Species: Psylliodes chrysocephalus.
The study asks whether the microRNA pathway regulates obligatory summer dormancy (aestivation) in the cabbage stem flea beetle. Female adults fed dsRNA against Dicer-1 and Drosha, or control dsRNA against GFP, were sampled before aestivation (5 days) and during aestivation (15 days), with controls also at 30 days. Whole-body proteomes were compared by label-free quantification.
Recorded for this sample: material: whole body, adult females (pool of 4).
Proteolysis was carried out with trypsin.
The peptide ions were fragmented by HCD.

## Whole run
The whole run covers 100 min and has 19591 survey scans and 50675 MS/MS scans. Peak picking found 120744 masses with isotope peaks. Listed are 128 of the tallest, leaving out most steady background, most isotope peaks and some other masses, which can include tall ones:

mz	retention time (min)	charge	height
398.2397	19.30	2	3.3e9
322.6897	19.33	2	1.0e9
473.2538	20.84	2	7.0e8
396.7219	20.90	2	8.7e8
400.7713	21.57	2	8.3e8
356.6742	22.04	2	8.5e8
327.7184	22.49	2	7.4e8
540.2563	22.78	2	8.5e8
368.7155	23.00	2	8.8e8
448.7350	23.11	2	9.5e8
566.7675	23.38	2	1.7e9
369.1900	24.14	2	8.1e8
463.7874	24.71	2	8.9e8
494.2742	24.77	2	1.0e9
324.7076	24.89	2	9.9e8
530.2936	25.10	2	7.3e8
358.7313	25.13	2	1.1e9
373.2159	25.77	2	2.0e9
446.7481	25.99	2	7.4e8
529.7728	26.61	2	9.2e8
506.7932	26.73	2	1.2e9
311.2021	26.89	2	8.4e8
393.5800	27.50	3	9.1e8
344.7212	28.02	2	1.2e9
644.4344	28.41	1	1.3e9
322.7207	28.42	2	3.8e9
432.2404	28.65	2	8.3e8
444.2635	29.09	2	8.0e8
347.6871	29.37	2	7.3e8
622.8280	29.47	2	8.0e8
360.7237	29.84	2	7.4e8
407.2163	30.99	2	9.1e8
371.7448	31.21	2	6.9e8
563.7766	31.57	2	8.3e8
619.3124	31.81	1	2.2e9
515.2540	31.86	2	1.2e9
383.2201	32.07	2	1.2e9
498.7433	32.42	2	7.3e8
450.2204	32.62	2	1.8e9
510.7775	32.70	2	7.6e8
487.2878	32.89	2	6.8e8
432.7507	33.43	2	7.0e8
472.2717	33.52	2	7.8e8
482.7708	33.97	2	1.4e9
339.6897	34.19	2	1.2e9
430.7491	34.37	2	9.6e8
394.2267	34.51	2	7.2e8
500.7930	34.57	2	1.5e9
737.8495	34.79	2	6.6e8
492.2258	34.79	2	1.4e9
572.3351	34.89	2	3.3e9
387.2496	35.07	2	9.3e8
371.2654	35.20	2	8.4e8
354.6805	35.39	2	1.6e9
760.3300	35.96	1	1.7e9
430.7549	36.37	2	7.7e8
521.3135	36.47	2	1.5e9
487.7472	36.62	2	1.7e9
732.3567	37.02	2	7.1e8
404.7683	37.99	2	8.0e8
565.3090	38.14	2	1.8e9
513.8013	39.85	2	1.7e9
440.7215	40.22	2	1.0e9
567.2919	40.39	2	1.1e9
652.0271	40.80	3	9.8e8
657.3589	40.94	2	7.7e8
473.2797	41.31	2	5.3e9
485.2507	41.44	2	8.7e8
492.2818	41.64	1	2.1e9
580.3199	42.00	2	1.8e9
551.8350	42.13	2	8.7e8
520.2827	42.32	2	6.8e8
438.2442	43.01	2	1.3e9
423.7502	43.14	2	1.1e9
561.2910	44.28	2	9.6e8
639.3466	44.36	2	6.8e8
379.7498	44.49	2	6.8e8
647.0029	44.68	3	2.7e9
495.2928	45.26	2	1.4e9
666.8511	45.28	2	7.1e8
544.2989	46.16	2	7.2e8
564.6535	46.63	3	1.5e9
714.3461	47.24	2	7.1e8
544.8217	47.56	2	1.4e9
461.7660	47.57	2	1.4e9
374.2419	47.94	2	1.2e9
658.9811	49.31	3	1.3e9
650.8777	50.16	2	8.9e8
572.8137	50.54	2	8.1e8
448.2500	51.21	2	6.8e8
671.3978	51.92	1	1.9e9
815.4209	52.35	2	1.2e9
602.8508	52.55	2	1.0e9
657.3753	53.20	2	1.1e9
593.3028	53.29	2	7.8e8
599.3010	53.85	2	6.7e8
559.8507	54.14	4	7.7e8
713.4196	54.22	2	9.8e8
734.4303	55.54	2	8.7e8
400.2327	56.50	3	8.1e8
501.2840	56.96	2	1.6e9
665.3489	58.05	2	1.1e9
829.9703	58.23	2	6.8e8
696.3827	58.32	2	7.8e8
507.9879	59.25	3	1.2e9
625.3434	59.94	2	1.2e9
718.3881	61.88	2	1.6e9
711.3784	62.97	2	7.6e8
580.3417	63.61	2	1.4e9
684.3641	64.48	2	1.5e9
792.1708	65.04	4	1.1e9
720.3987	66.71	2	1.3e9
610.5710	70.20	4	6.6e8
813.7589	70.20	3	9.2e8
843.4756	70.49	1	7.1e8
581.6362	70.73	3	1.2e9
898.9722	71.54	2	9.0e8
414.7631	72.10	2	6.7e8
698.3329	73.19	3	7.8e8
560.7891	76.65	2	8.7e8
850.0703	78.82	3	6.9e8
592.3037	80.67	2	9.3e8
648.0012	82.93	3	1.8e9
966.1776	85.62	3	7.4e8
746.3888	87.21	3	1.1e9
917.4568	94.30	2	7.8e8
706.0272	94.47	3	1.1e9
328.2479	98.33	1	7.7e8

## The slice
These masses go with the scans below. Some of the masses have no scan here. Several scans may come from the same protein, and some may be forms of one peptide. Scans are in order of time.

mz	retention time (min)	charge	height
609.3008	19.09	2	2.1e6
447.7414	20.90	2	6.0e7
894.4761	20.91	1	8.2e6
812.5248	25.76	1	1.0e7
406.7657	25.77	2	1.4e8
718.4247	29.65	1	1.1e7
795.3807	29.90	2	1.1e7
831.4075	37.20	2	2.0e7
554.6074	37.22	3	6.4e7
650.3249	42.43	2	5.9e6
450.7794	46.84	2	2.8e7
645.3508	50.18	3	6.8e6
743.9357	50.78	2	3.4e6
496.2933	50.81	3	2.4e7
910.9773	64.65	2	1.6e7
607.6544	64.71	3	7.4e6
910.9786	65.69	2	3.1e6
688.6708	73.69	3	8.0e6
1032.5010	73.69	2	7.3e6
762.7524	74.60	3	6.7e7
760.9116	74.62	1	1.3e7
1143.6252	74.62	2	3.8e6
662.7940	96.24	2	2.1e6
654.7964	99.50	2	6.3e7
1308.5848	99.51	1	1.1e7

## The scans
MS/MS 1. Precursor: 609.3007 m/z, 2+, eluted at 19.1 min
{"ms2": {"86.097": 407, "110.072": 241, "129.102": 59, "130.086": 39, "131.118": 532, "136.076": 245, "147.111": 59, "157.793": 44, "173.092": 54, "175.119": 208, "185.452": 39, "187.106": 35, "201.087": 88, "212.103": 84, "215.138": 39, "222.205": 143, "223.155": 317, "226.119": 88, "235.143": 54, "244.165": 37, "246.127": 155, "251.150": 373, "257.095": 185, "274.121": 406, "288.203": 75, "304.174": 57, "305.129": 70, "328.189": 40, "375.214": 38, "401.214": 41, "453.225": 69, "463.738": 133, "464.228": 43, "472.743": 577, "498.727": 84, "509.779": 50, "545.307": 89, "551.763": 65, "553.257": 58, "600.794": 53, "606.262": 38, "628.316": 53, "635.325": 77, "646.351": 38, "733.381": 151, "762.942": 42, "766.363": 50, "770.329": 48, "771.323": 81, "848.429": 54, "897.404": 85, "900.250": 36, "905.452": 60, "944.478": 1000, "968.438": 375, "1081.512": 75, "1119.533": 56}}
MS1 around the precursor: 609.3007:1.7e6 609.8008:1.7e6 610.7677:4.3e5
Marked peaks: 175.119 -> y1 +R, 288.203 -> y2 +I, 545.307 -> y5 +GAE, 646.351 -> y6 +T, 733.381 -> y7 +S, 944.478 -> y9 +PN, 472.743 -> y9²⁺, 274.121 -> b2 +LC[+57.0215], 463.738 -> y9-H2O²⁺, 464.228 -> y9-NH3²⁺, 246.127 -> a2, 173.092 -> int. AE-CO, 201.087 -> int. AE, 212.103 -> int. PN, 86.097 -> imm. L/I
Rank 1: LC[+57.0215]PNSTGAEIR
Certainty: good, 90%
Protein: 26S proteasome regulatory subunit 7 (PSYICH_LOCUS1167, A0A9P0CI22)

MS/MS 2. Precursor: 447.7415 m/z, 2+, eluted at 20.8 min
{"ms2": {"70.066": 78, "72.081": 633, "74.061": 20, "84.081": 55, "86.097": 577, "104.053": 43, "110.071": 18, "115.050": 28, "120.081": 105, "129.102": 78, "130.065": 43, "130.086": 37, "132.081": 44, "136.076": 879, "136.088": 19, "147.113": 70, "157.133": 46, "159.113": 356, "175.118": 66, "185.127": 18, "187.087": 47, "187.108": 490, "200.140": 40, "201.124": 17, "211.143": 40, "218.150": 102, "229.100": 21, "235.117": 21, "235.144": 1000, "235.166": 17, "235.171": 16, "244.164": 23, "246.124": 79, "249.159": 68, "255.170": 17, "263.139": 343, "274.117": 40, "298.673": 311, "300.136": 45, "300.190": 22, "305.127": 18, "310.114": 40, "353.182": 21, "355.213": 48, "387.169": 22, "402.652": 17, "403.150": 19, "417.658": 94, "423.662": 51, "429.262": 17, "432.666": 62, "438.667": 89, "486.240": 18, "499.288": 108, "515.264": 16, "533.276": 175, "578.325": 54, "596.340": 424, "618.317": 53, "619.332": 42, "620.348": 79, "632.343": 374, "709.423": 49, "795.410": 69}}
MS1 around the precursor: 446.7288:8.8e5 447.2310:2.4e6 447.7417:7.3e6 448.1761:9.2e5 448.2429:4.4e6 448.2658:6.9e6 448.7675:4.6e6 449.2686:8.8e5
Marked peaks: 147.113 -> y1 +K, 218.150 -> y2 +A, 533.276 -> y5 +SPM, 632.343 -> y6 +V, 795.410 -> y7 +Y, 263.139 -> b2 +VY, 129.102 -> y1-H2O, 130.086 -> y1-NH3, 200.140 -> y2-H2O, 201.124 -> y2-NH3, 515.264 -> y5-H2O, 235.144 -> a2, 229.100 -> int. PM, 300.136 -> int. PMA, 387.169 -> int. SPMA, 70.066 -> imm. P, 72.081 -> imm. V, 84.081 -> imm. K-NH3, 104.053 -> imm. M, 136.076 -> imm. Y
Rank 1: VYVSPMAK
Certainty: firm, 98%
Protein: dihydrolipoyllysine-residue acetyltransferase (PSYICH_LOCUS13433, A0A9P0D801)
Further peaks fit a co-eluting peptide: SVIPPGTPK (2+), giving 187.108 -> b2, 244.164 -> y2, 300.190 -> b3, 499.288 -> y5, 596.340 -> y6, 709.423 -> y7

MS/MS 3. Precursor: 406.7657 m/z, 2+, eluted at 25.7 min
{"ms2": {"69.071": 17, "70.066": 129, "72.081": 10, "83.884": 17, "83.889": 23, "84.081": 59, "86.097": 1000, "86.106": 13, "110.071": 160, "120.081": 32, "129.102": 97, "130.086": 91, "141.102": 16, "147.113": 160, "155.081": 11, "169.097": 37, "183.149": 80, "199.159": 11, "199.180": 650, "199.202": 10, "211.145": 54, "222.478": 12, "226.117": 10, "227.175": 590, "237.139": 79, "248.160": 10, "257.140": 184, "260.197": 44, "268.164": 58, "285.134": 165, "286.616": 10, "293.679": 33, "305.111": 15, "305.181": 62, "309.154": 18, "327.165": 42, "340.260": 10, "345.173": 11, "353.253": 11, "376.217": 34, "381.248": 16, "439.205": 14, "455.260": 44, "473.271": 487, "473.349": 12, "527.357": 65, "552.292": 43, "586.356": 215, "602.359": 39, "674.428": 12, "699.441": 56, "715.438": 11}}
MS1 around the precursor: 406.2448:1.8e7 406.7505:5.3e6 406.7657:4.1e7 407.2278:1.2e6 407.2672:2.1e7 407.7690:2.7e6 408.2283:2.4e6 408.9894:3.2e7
Marked peaks: 147.113 -> y1 +K, 248.160 -> y2 +T, 305.181 -> y3 +G, 376.217 -> y4 +A, 473.271 -> y5 +P, 237.139 -> y5²⁺, 586.356 -> y6 +I, 293.679 -> y6²⁺, 699.441 -> y7 +L, 227.175 -> b2 +IL, 340.260 -> b3 +I, 129.102 -> y1-H2O, 130.086 -> y1-NH3, 455.260 -> y5-H2O, 199.180 -> a2, 141.102 -> int. PA-CO, 169.097 -> int. PA, 183.149 -> int. IP-CO, 211.145 -> int. IP, 226.117 -> int. PAG, 327.165 -> int. PAGT, 70.066 -> imm. P, 84.081 -> imm. K-NH3, 86.097 -> imm. L/I
Rank 1: ILIPAGTK
Certainty: firm, 99%
Protein: dihydrolipoyllysine-residue acetyltransferase (PSYICH_LOCUS13433, A0A9P0D801)
Further peaks fit a co-eluting peptide: HFPGLLK (2+), giving 260.197 -> y2, 285.134 -> b2, 439.205 -> b4, 527.357 -> y5, 552.292 -> b5, 674.428 -> y6

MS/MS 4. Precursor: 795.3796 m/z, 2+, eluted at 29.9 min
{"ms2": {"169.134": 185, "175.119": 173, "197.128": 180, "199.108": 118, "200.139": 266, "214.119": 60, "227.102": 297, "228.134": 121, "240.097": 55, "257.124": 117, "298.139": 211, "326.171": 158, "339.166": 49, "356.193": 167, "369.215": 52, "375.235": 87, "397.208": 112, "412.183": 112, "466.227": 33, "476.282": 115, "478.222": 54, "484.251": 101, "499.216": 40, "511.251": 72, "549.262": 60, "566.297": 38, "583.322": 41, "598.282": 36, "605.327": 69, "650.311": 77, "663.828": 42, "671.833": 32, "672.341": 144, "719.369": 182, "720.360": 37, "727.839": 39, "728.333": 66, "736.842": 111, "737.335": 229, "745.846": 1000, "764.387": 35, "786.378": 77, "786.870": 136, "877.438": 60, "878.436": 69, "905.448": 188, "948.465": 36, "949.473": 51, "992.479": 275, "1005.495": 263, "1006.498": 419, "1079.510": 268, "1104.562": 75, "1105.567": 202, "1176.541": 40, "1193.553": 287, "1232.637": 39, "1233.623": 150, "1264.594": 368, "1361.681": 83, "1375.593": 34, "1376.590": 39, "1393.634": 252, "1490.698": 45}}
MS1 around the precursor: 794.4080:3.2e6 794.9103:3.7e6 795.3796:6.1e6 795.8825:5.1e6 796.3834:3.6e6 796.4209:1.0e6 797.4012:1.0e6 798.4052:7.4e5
Marked peaks: 175.119 -> y1 +R, 375.235 -> y3 +SI, 476.282 -> y4 +T, 605.327 -> y5 +E, 719.369 -> y6 +N, 905.448 -> y7 +W, 992.479 -> y8 +S, 1079.510 -> y9 +S, 1193.553 -> y10 +N, 1264.594 -> y11 +A, 1393.634 -> y12 +E, 1490.698 -> y13 +P, 745.846 -> y13²⁺, 197.128 -> b2 +VP, 326.171 -> b3 +E, 397.208 -> b4 +A, 511.251 -> b5 +N, 598.282 -> b6 +S, 736.842 -> y13-H2O²⁺, 737.335 -> y13-NH3²⁺, 169.134 -> a2, 369.215 -> a4, 786.378 -> precursor-H2O²⁺, 786.870 -> precursor-NH3²⁺, 199.108 -> int. PE-CO, 227.102 -> int. PE, 298.139 -> int. PEA, 412.183 -> int. PEAN, 499.216 -> int. PEANS
Rank 1: VPEANSSWNETSIR
Certainty: firm, 99%
Protein: dihydrolipoyllysine-residue acetyltransferase (PSYICH_LOCUS13433, A0A9P0D801)
Further peaks fit a co-eluting peptide: NIQQVGANLTATSDR (2+), giving 228.134 -> b2, 356.193 -> b3, 478.222 -> y4, 484.251 -> b4, 549.262 -> y5, 583.322 -> b5, 650.311 -> y6, 877.438 -> y8, 1005.495 -> y10, 1104.562 -> y11

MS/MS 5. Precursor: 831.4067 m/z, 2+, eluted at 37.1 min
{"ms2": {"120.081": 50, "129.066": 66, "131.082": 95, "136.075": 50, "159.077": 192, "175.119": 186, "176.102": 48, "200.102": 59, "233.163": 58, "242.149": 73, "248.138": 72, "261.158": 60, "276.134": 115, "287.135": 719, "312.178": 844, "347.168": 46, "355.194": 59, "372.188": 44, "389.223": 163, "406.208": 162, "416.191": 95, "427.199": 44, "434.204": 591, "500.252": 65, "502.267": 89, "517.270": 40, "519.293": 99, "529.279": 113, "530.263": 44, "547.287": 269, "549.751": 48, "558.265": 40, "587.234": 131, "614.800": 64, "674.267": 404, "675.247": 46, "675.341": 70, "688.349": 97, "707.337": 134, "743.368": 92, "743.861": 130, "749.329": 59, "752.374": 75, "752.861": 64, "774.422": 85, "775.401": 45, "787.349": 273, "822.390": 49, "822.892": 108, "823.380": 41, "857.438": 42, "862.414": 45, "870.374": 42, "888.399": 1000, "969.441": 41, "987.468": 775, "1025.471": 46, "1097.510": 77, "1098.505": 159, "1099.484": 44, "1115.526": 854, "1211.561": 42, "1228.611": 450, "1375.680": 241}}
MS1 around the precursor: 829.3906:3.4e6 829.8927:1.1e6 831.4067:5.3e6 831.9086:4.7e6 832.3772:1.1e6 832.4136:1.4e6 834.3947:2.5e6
Marked peaks: 175.119 -> y1 +R, 312.178 -> y2 +H, 587.234 -> y4 +C[+57.0215]D, 674.267 -> y5 +S, 787.349 -> y6 +L, 888.399 -> y7 +T, 987.468 -> y8 +V, 1115.526 -> y9 +Q, 558.265 -> y9²⁺, 1228.611 -> y10 +L, 1375.680 -> y11 +F, 688.349 -> y11²⁺, 752.374 -> y12²⁺ +Q, 159.077 -> b2 +SA, 287.135 -> b3 +Q, 434.204 -> b4 +F, 547.287 -> b5 +L, 675.341 -> b6 +Q, 774.422 -> b7 +V, 1097.510 -> y9-H2O, 1098.505 -> y9-NH3, 549.751 -> y9-NH3²⁺, 743.368 -> y12-H2O²⁺, 743.861 -> y12-NH3²⁺, 416.191 -> b4-H2O, 529.279 -> b5-H2O, 530.263 -> b5-NH3, 131.082 -> a2, 406.208 -> a4, 519.293 -> a5, 822.892 -> precursor-NH3²⁺, 200.102 -> int. AQ, 233.163 -> int. FL-CO, 242.149 -> int. LQ, 248.138 -> int. QF-CO, 261.158 -> int. FL, 276.134 -> int. QF, 347.168 -> int. AQF, 120.081 -> imm. F
Rank 1: SAQFLQVTLSC[+57.0215]DHR
Certainty: firm, 99%
Protein: dihydrolipoyllysine-residue acetyltransferase (PSYICH_LOCUS13433, A0A9P0D801)

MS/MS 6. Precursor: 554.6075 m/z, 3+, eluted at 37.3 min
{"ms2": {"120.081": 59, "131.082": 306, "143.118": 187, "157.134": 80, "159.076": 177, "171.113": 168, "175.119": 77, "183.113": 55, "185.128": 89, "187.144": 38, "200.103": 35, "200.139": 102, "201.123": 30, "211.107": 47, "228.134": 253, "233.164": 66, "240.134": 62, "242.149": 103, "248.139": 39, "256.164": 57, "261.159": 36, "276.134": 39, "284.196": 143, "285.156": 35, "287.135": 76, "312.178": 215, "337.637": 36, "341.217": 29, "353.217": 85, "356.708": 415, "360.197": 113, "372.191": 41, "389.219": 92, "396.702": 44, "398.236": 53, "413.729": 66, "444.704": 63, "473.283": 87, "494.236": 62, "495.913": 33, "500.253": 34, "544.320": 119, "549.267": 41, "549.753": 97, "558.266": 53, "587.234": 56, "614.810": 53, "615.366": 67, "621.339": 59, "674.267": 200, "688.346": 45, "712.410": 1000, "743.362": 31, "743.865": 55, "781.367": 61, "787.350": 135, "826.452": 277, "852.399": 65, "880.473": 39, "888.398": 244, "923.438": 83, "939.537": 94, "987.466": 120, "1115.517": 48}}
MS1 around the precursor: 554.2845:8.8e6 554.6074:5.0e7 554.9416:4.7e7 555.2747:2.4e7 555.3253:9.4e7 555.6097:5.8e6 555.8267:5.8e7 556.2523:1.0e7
Same neutral mass as scan 5, at another charge and at about the same time. Recurring here: that scan's y4, y5, y6, y7, y8, y9, y9²⁺ and y11²⁺.
Marked peaks: 175.119 -> y1 +R, 312.178 -> y2 +H, 587.234 -> y4 +C[+57.0215]D, 674.267 -> y5 +S, 337.637 -> y5²⁺, 787.350 -> y6 +L, 888.398 -> y7 +T, 444.704 -> y7²⁺, 987.466 -> y8 +V, 494.236 -> y8²⁺, 1115.517 -> y9 +Q, 558.266 -> y9²⁺, 614.810 -> y10²⁺ +L, 688.346 -> y11²⁺ +F, 159.076 -> b2 +SA, 287.135 -> b3 +Q, 549.753 -> y9-NH3²⁺, 743.362 -> y12-H2O²⁺, 743.865 -> y12-NH3²⁺, 131.082 -> a2, 341.217 -> int. LQV, 389.219 -> int. QFL, 120.081 -> imm. F
Rank 1: SAQFLQVTLSC[+57.0215]DHR
Certainty: firm, 99%
Protein: dihydrolipoyllysine-residue acetyltransferase (PSYICH_LOCUS13433, A0A9P0D801)
Further peaks fit a co-eluting peptide: GILNPAAIGGAR (2+), giving 171.113 -> b2, 284.196 -> b3, 360.197 -> y4, 398.236 -> b4, 473.283 -> y5, 544.320 -> y6, 712.410 -> y8, 826.452 -> y9, 939.537 -> y10

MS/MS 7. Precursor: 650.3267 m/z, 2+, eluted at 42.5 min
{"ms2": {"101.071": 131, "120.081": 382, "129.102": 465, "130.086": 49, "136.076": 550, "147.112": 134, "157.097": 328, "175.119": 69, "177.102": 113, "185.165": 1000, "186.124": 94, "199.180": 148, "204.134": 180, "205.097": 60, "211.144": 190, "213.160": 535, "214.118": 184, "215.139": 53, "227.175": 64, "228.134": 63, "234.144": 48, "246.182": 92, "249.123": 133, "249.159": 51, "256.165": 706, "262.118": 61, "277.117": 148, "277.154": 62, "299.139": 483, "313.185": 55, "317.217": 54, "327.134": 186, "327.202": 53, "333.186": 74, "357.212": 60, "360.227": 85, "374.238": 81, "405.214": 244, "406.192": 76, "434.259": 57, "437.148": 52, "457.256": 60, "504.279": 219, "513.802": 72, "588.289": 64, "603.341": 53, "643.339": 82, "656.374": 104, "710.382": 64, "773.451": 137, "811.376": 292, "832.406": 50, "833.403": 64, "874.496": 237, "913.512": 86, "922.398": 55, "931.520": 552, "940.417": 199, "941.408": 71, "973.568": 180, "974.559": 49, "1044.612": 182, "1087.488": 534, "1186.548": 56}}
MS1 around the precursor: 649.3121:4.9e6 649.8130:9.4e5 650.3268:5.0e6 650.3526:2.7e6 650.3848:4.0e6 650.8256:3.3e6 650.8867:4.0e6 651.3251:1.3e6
Marked peaks: 147.112 -> y1 +K, 246.182 -> y2 +V, 504.279 -> y5 +GSN, 811.376 -> y7 +C[+57.0215]F, 406.192 -> y7²⁺, 1087.488 -> y9 +FE, 1186.548 -> y10 +V, 213.160 -> b2 +IV, 360.227 -> b3 +F, 940.417 -> b8, 129.102 -> y1-H2O, 130.086 -> y1-NH3, 185.165 -> a2, 437.148 -> int. FEC[+57.0215], 120.081 -> imm. F
Rank 1: IVFEC[+57.0215]FGSNVK
Certainty: firm, 99%
Protein: Uncharacterized protein (PSYICH_LOCUS4007, A0A9P0GAF9)
Further peaks fit a co-eluting peptide: GVVIGTGLNTAIGK (2+), giving 157.097 -> b2, 204.134 -> y2, 256.165 -> b3, 317.217 -> y3, 603.341 -> y6, 773.451 -> y8, 874.496 -> y9, 931.520 -> y10

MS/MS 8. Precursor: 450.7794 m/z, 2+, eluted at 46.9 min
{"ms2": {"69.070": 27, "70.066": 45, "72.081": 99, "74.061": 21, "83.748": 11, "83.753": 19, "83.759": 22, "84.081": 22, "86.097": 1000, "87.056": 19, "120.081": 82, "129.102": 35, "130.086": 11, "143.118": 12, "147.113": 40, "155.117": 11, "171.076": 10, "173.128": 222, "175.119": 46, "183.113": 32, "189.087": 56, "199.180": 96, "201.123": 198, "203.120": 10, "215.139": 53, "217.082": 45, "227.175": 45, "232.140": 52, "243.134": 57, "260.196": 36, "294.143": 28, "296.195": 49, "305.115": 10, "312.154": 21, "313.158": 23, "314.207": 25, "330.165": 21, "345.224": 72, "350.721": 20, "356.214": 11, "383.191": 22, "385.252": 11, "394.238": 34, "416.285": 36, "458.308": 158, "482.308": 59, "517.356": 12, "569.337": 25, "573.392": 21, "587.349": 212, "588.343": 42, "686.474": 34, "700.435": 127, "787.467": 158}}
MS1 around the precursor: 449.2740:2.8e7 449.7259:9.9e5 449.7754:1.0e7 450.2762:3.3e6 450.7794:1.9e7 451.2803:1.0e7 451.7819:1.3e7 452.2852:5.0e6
Marked peaks: 175.119 -> y1 +R, 232.140 -> y2 +G, 345.224 -> y3 +L, 458.308 -> y4 +L, 587.349 -> y5 +E, 700.435 -> y6 +I, 350.721 -> y6²⁺, 787.467 -> y7 +S, 394.238 -> y7²⁺, 201.123 -> b2 +IS, 314.207 -> b3 +I, 569.337 -> y5-H2O, 183.113 -> b2-H2O, 296.195 -> b3-H2O, 173.128 -> a2, 199.180 -> int. LL-CO, 215.139 -> int. IE-CO, 227.175 -> int. LL, 243.134 -> int. IE, 312.154 -> int. SIE-H2O, 330.165 -> int. SIE, 86.097 -> imm. L/I
Rank 1: ISIELLGR
Certainty: firm, 99%
Protein: Uncharacterized protein (PSYICH_LOCUS4007, A0A9P0GAF9)

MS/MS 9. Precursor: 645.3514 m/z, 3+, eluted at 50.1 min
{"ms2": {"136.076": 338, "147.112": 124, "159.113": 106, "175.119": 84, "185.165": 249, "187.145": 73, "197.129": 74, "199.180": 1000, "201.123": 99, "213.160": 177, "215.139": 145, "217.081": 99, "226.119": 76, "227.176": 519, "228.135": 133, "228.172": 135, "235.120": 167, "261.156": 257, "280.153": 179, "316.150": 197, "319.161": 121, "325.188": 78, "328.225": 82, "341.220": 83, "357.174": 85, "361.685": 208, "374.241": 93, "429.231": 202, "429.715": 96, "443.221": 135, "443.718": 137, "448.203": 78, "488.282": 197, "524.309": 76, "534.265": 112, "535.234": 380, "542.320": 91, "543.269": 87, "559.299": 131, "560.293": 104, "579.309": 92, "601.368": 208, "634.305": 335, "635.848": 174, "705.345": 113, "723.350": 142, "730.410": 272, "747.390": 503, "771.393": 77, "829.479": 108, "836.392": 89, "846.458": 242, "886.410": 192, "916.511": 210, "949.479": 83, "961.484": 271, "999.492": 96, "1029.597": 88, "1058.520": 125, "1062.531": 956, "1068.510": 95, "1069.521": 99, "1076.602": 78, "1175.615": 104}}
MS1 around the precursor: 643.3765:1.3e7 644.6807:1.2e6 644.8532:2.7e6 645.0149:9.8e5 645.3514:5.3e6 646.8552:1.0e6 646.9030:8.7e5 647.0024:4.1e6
Marked peaks: 147.112 -> y1 +K, 261.156 -> y2 +N, 374.241 -> y3 +I, 488.282 -> y4 +N, 601.368 -> y5 +I, 730.410 -> y6 +E, 829.479 -> y7 +V, 916.511 -> y8 +S, 1029.597 -> y9 +L, 325.188 -> b3-H2O, 559.299 -> b5-H2O, 280.153 -> b5-H2O²⁺, 723.350 -> b6-NH3, 361.685 -> b6-H2O²⁺, 886.410 -> b7-NH3, 443.221 -> b7-H2O²⁺, 999.492 -> b8-NH3, 771.393 -> b13-NH3²⁺, 316.150 -> int. SVE, 341.220 -> int. INI, 357.174 -> int. EIN, 136.076 -> imm. Y
Rank 1: QTIPHYYLSVEININK at M+2
Certainty: firm, 99%
Protein: dihydrolipoyllysine-residue acetyltransferase (PSYICH_LOCUS13433, A0A9P0D801)

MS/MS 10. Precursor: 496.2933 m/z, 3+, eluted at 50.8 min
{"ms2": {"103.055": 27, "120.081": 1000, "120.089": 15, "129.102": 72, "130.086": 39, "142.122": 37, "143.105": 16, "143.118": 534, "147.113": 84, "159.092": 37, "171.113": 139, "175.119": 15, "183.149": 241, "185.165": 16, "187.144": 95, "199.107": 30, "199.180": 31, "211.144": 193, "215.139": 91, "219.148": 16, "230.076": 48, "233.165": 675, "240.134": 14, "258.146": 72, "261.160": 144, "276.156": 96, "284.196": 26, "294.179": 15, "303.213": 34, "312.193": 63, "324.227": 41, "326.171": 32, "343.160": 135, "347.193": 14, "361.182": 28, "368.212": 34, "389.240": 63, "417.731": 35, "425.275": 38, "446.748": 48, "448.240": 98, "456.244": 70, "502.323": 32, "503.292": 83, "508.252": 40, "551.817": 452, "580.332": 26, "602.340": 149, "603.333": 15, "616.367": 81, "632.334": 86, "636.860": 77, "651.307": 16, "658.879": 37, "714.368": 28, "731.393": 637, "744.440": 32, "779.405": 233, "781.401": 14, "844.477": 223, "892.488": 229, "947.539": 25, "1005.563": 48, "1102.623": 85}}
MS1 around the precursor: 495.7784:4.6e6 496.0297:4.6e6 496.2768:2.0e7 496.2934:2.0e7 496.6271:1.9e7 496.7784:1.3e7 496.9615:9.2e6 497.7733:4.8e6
Marked peaks: 147.113 -> y1 +K, 303.213 -> y2 +R, 503.292 -> y4 +AE, 632.334 -> y5 +E, 779.405 -> y6 +F, 892.488 -> y7 +I, 446.748 -> y7²⁺, 1005.563 -> y8 +I, 1102.623 -> y9 +P, 551.817 -> y9²⁺, 602.340 -> y10²⁺ +T, 658.879 -> y11²⁺ +I, 171.113 -> b2 +GL, 284.196 -> b3 +I, 129.102 -> y1-H2O, 130.086 -> y1-NH3, 143.118 -> a2, 183.149 -> int. PI-CO, 187.144 -> int. IT-CO, 199.107 -> int. TP, 211.144 -> int. PI, 215.139 -> int. IT, 294.179 -> int. ITP-H2O, 312.193 -> int. ITP, 324.227 -> int. PII, 425.275 -> int. LITP, 120.081 -> imm. F
Rank 1: GLITPIIFEAERK
Certainty: firm, 99%
Protein: dihydrolipoyllysine-residue acetyltransferase (PSYICH_LOCUS13433, A0A9P0D801)
Further peaks fit a co-eluting peptide: FLDNLLEK (2+), giving 261.160 -> b2, 276.156 -> y2, 389.240 -> y3, 502.323 -> y4, 616.367 -> y5, 731.393 -> y6, 844.477 -> y7

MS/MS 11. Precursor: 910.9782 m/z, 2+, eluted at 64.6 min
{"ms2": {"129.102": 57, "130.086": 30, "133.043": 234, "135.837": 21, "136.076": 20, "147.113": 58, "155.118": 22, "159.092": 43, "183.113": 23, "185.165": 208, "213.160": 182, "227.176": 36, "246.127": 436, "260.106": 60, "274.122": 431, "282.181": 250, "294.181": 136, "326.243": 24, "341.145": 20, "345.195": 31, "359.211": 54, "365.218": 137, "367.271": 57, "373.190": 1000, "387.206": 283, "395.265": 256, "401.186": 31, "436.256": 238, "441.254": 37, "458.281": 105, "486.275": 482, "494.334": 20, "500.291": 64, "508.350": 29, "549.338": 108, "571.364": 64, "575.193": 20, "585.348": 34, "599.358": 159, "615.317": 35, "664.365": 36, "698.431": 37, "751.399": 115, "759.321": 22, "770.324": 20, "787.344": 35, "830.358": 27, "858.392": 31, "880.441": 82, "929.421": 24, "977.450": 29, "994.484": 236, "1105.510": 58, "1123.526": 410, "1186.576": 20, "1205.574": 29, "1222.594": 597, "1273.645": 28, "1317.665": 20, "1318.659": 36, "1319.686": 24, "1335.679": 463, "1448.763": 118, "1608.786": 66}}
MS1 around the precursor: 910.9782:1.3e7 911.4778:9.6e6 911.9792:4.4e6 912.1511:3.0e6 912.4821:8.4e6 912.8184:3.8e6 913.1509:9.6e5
Marked peaks: 147.113 -> y1 +K, 294.181 -> y2 +F, 365.218 -> y3 +A, 436.256 -> y4 +A, 549.338 -> y5 +I, 664.365 -> y6 +D, 751.399 -> y7 +S, 880.441 -> y8 +E, 994.484 -> y9 +N, 1123.526 -> y10 +E, 1222.594 -> y11 +V, 1335.679 -> y12 +I, 1448.763 -> y13 +I, 1608.786 -> y14 +C[+57.0215], 213.160 -> b2 +LV, 373.190 -> b3 +C[+57.0215], 486.275 -> b4 +I, 599.358 -> b5 +I, 698.431 -> b6 +V, 129.102 -> y1-H2O, 130.086 -> y1-NH3, 977.450 -> y9-NH3, 1105.510 -> y10-H2O, 1205.574 -> y11-NH3, 1317.665 -> y12-H2O, 1318.659 -> y12-NH3, 185.165 -> a2, 345.195 -> a3, 458.281 -> a4, 571.364 -> a5, 227.176 -> int. II, 246.127 -> int. C[+57.0215]I-CO, 260.106 -> int. VC[+57.0215], 274.122 -> int. C[+57.0215]I, 326.243 -> int. IIV, 387.206 -> int. C[+57.0215]II, 133.043 -> imm. C(cam)
Rank 1: LVC[+57.0215]IIVENESDIAAFK
Certainty: firm, 99%
Protein: dihydrolipoyllysine-residue acetyltransferase (PSYICH_LOCUS13433, A0A9P0D801)

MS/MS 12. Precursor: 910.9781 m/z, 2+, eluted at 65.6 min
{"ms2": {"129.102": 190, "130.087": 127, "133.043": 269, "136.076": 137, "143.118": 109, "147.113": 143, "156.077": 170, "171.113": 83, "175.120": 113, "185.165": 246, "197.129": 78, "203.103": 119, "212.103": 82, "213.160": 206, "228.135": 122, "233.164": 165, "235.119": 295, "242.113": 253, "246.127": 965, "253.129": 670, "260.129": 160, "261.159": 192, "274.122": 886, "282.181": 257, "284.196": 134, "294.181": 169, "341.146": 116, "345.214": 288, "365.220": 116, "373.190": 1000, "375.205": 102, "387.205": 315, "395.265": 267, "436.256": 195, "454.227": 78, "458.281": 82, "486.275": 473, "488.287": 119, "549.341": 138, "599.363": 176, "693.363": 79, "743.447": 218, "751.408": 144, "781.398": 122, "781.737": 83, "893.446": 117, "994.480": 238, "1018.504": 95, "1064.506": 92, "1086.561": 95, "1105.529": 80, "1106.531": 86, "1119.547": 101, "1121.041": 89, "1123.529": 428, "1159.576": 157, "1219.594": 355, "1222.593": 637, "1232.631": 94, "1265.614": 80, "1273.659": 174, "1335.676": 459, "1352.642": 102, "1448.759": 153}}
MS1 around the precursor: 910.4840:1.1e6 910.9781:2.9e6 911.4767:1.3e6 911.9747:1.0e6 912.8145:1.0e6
Same precursor as scan 11. The peaks in common include that scan's y4, y5, y7, y9, y10, y11, y12 and y13.
Marked peaks: 147.113 -> y1 +K, 294.181 -> y2 +F, 365.220 -> y3 +A, 436.256 -> y4 +A, 549.341 -> y5 +I, 751.408 -> y7 +SD, 994.480 -> y9 +NE, 1123.529 -> y10 +E, 1222.593 -> y11 +V, 1335.676 -> y12 +I, 1448.759 -> y13 +I, 213.160 -> b2 +LV, 373.190 -> b3 +C[+57.0215], 486.275 -> b4 +I, 599.363 -> b5 +I, 129.102 -> y1-H2O, 130.087 -> y1-NH3, 1105.529 -> y10-H2O, 185.165 -> a2, 458.281 -> a4, 387.205 -> int. C[+57.0215]II, 133.043 -> imm. C(cam), 1106.531 -> y10-H2O M+1
Rank 1: LVC[+57.0215]IIVENESDIAAFK
Certainty: firm, 99%
Protein: dihydrolipoyllysine-residue acetyltransferase (PSYICH_LOCUS13433, A0A9P0D801)

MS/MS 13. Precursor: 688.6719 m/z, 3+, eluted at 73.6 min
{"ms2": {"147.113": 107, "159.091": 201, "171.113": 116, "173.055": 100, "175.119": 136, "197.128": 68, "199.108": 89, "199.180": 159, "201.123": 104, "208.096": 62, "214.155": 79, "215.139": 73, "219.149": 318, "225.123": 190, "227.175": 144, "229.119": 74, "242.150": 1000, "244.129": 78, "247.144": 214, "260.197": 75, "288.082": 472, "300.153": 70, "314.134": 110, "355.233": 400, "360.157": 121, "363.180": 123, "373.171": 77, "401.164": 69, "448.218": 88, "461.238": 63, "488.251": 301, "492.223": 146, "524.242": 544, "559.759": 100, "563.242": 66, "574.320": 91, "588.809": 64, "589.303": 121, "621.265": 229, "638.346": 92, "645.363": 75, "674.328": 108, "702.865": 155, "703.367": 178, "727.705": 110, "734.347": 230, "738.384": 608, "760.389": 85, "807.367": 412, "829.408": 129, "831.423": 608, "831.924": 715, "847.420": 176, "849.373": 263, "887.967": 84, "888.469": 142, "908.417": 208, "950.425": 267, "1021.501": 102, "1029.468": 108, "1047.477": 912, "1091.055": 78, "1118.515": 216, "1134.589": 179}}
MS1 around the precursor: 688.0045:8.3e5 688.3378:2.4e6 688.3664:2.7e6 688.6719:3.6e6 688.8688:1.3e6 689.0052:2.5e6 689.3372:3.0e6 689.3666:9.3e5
Marked peaks: 175.119 -> y1 +R, 363.180 -> y3 +GM, 492.223 -> y4 +E, 621.265 -> y5 +E, 734.347 -> y6 +I, 849.373 -> y7 +D, 950.425 -> y8 +T, 1047.477 -> y9 +P, 524.242 -> y9²⁺, 1118.515 -> y10 +A, 559.759 -> y10²⁺, 247.144 -> b2 +FV, 461.238 -> b4 +VD, 574.320 -> b5 +L, 645.363 -> b6 +A, 760.389 -> b7 +D, 847.420 -> b8 +S, 1029.468 -> y9-H2O, 829.408 -> b8-H2O, 219.149 -> a2, 300.153 -> int. DLA, 314.134 -> int. PTD, 373.171 -> int. ADSV
Rank 1: FVVDLADSVAPTDIEEGMR
Certainty: firm, 99%
Protein: 26S proteasome regulatory subunit 7 (PSYICH_LOCUS1167, A0A9P0CI22)

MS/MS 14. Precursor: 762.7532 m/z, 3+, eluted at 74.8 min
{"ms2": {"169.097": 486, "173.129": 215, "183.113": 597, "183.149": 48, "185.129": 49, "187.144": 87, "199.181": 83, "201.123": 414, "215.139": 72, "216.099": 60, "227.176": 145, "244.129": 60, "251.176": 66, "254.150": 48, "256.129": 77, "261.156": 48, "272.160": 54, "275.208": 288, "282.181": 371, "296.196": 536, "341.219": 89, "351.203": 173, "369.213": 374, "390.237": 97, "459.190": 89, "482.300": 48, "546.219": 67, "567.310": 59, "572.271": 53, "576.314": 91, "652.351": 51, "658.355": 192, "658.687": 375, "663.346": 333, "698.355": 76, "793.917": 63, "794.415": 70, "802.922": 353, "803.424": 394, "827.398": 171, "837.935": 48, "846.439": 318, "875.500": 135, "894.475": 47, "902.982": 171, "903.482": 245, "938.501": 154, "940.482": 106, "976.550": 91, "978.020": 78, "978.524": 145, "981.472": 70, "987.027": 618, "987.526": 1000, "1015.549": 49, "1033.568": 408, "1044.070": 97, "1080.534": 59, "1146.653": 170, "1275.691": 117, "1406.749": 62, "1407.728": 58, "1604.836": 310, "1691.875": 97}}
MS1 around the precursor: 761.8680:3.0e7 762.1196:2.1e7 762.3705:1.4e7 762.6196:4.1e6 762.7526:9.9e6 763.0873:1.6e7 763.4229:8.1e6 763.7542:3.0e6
Marked peaks: 275.208 -> y2 +KK, 390.237 -> y3 +D, 576.314 -> y4 +W, 663.346 -> y5 +S, 875.500 -> y7 +IV, 976.550 -> y8 +T, 1033.568 -> y9 +G, 1146.653 -> y10 +L, 1275.691 -> y11 +E, 1406.749 -> y12 +M, 1604.836 -> y14 +PT, 802.922 -> y14²⁺, 1691.875 -> y15 +S, 846.439 -> y15²⁺, 902.982 -> y16²⁺ +L, 938.501 -> y17²⁺ +A, 987.027 -> y18²⁺ +P, 658.355 -> y18³⁺, 201.123 -> b2 +VT, 482.300 -> b5 +LPA, 1015.549 -> y9-H2O, 793.917 -> y14-H2O²⁺, 794.415 -> y14-NH3²⁺, 837.935 -> y15-NH3²⁺, 894.475 -> y16-NH3²⁺, 978.020 -> y18-H2O²⁺, 978.524 -> y18-NH3²⁺, 183.113 -> b2-H2O, 296.196 -> b3-H2O, 173.129 -> a2, 169.097 -> int. PA, 185.129 -> int. AL, 187.144 -> int. TL-CO, 215.139 -> int. TL, 244.129 -> int. DK, 254.150 -> int. ALS-H2O, 272.160 -> int. ALS, 282.181 -> int. LPA, 369.213 -> int. PALS, 459.190 -> int. PTME, 658.687 -> y18³⁺ M+1, 803.424 -> y14²⁺ M+1, 903.482 -> y16²⁺ M+1, 987.526 -> y18²⁺ M+1
Rank 1: VTLPALSPTMELGTIVSWDKK
Certainty: firm, 99%
Protein: dihydrolipoyllysine-residue acetyltransferase (PSYICH_LOCUS13433, A0A9P0D801)

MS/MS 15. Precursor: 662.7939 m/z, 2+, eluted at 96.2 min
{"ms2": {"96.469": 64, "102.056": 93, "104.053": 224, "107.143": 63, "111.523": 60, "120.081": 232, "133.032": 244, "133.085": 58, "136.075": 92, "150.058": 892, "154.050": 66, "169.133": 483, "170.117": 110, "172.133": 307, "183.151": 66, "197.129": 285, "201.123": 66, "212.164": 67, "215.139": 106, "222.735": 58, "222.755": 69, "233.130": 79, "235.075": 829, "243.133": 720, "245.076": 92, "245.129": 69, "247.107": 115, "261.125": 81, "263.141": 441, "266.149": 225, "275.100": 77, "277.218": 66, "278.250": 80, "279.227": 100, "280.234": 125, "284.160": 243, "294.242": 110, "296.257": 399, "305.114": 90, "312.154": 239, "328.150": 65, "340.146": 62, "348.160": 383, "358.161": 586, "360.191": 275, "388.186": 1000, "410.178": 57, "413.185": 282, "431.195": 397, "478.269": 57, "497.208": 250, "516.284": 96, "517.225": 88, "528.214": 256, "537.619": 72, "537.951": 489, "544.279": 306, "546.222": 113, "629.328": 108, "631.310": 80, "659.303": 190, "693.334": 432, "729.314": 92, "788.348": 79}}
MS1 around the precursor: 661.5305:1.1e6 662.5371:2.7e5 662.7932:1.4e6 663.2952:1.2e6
Marked peaks: 150.058 -> y1 +M, 263.141 -> y2 +I, 410.178 -> y3 +M[+15.9949], 497.208 -> y4 +S, 693.334 -> y6 +PV, 275.100 -> b2 +[-17.0265]-QY, 388.186 -> b3 +L, 517.225 -> b4 +E, 729.314 -> b6 +DP, 245.129 -> y2-H2O, 629.328 -> y6-CH4SO, 247.107 -> a2, 360.191 -> a3, 266.149 -> int. PVS-H2O, 284.160 -> int. PVS, 312.154 -> int. DPV, 348.160 -> int. SM[+15.9949]I, 358.161 -> int. LED, 431.195 -> int. PVSM[+15.9949], 544.279 -> int. PVSM[+15.9949]I, 102.056 -> imm. E, 104.053 -> imm. M, 136.075 -> imm. Y
Rank 1: [-17.0265]-QYLEDPVSM[+15.9949]IM
Certainty: firm, 99%
Protein: dihydrolipoyllysine-residue acetyltransferase (PSYICH_LOCUS13433, A0A9P0D801)

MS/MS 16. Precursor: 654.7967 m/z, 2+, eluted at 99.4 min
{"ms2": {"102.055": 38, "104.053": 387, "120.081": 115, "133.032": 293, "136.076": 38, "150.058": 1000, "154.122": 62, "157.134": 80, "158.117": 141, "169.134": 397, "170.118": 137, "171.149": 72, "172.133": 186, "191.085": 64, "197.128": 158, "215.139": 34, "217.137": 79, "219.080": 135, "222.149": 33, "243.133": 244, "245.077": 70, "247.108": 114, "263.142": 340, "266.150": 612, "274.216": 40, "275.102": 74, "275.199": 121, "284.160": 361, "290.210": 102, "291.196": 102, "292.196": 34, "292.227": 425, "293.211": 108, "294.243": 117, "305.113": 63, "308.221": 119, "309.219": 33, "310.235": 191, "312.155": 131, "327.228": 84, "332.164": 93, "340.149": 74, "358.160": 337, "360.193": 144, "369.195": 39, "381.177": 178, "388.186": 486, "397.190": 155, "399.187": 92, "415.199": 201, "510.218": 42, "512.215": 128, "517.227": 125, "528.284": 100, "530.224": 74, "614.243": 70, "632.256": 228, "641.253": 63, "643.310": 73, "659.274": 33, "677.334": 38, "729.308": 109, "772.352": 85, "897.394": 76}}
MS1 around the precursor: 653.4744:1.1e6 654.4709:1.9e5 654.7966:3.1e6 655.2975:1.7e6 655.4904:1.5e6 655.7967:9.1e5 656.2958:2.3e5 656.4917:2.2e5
Compared with scan 15, the neutral mass is about 15.99 Da lighter. Recurring here: scan 15's b2, b3, b4, b6, y1 and y2. Moved by the same mass: scan 15's y6 to 677.334.
Marked peaks: 150.058 -> y1 +M, 263.142 -> y2 +I, 677.334 -> y6, 275.102 -> b2 +[-17.0265]-QY, 388.186 -> b3 +L, 517.227 -> b4 +E, 632.256 -> b5 +D, 729.308 -> b6 +P, 614.243 -> b5-H2O, 897.394 -> b8-H2O, 247.108 -> a2, 360.193 -> a3, 266.150 -> int. PVS-H2O, 284.160 -> int. PVS, 312.155 -> int. DPV, 332.164 -> int. SMI, 340.149 -> int. LED-H2O, 358.160 -> int. LED, 399.187 -> int. DPVS, 415.199 -> int. PVSM, 528.284 -> int. PVSMI, 102.055 -> imm. E, 104.053 -> imm. M, 136.076 -> imm. Y
Rank 1: [-17.0265]-QYLEDPVSMIM
Certainty: firm, 99%
Protein: dihydrolipoyllysine-residue acetyltransferase (PSYICH_LOCUS13433, A0A9P0D801)

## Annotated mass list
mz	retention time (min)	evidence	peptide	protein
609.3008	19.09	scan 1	LC[+57.0215]PNSTGAEIR	26S proteasome regulatory subunit 7 (A0A9P0CI22)
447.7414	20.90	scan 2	VYVSPMAK	dihydrolipoyllysine-residue acetyltransferase (A0A9P0D801)
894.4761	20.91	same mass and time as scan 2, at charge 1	VYVSPMAK	dihydrolipoyllysine-residue acetyltransferase (A0A9P0D801)
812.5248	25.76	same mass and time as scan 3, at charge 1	ILIPAGTK	dihydrolipoyllysine-residue acetyltransferase (A0A9P0D801)
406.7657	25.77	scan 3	ILIPAGTK	dihydrolipoyllysine-residue acetyltransferase (A0A9P0D801)
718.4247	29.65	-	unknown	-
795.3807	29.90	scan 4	VPEANSSWNETSIR	dihydrolipoyllysine-residue acetyltransferase (A0A9P0D801)
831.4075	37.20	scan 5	SAQFLQVTLSC[+57.0215]DHR	dihydrolipoyllysine-residue acetyltransferase (A0A9P0D801)
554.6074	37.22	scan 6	SAQFLQVTLSC[+57.0215]DHR	dihydrolipoyllysine-residue acetyltransferase (A0A9P0D801)
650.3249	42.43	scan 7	IVFEC[+57.0215]FGSNVK	Uncharacterized protein (A0A9P0GAF9)
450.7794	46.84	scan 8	ISIELLGR	Uncharacterized protein (A0A9P0GAF9)
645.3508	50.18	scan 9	QTIPHYYLSVEININK at M+2	dihydrolipoyllysine-residue acetyltransferase (A0A9P0D801)
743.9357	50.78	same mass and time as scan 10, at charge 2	GLITPIIFEAERK	dihydrolipoyllysine-residue acetyltransferase (A0A9P0D801)
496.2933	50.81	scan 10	GLITPIIFEAERK	dihydrolipoyllysine-residue acetyltransferase (A0A9P0D801)
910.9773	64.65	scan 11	LVC[+57.0215]IIVENESDIAAFK	dihydrolipoyllysine-residue acetyltransferase (A0A9P0D801)
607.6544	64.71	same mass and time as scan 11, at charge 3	LVC[+57.0215]IIVENESDIAAFK	dihydrolipoyllysine-residue acetyltransferase (A0A9P0D801)
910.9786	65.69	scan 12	LVC[+57.0215]IIVENESDIAAFK	dihydrolipoyllysine-residue acetyltransferase (A0A9P0D801)
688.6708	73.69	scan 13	FVVDLADSVAPTDIEEGMR	26S proteasome regulatory subunit 7 (A0A9P0CI22)
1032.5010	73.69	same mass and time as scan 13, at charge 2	FVVDLADSVAPTDIEEGMR	26S proteasome regulatory subunit 7 (A0A9P0CI22)
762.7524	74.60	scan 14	VTLPALSPTMELGTIVSWDKK	dihydrolipoyllysine-residue acetyltransferase (A0A9P0D801)
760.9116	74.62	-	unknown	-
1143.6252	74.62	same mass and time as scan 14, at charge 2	VTLPALSPTMELGTIVSWDKK	dihydrolipoyllysine-residue acetyltransferase (A0A9P0D801)
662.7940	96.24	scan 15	[-17.0265]-QYLEDPVSM[+15.9949]IM	dihydrolipoyllysine-residue acetyltransferase (A0A9P0D801)
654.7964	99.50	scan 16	[-17.0265]-QYLEDPVSMIM	dihydrolipoyllysine-residue acetyltransferase (A0A9P0D801)
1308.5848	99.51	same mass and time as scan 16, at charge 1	[-17.0265]-QYLEDPVSMIM	dihydrolipoyllysine-residue acetyltransferase (A0A9P0D801)

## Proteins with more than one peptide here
- Scans 1 and 13: 2 peptides of 26S proteasome regulatory subunit 7 (PSYICH_LOCUS1167, A0A9P0CI22). These scans cover residues 122-140 and 377-387 of its 434 residues.
- Scans 2, 3, 4, 5, 6, 9, 10, 11, 12, 14, 15 and 16: 9 peptides of dihydrolipoyllysine-residue acetyltransferase (PSYICH_LOCUS13433, A0A9P0D801). These scans cover residues 75-95, 129-136, 143-158, 215-222, 299-314, 350-363, 379-391, 468-481 and 497-507 of its 507 residues.
- Scans 7 and 8: 2 peptides of Uncharacterized protein (PSYICH_LOCUS4007, A0A9P0GAF9). These scans cover residues 199-209 and 272-279 of its 527 residues.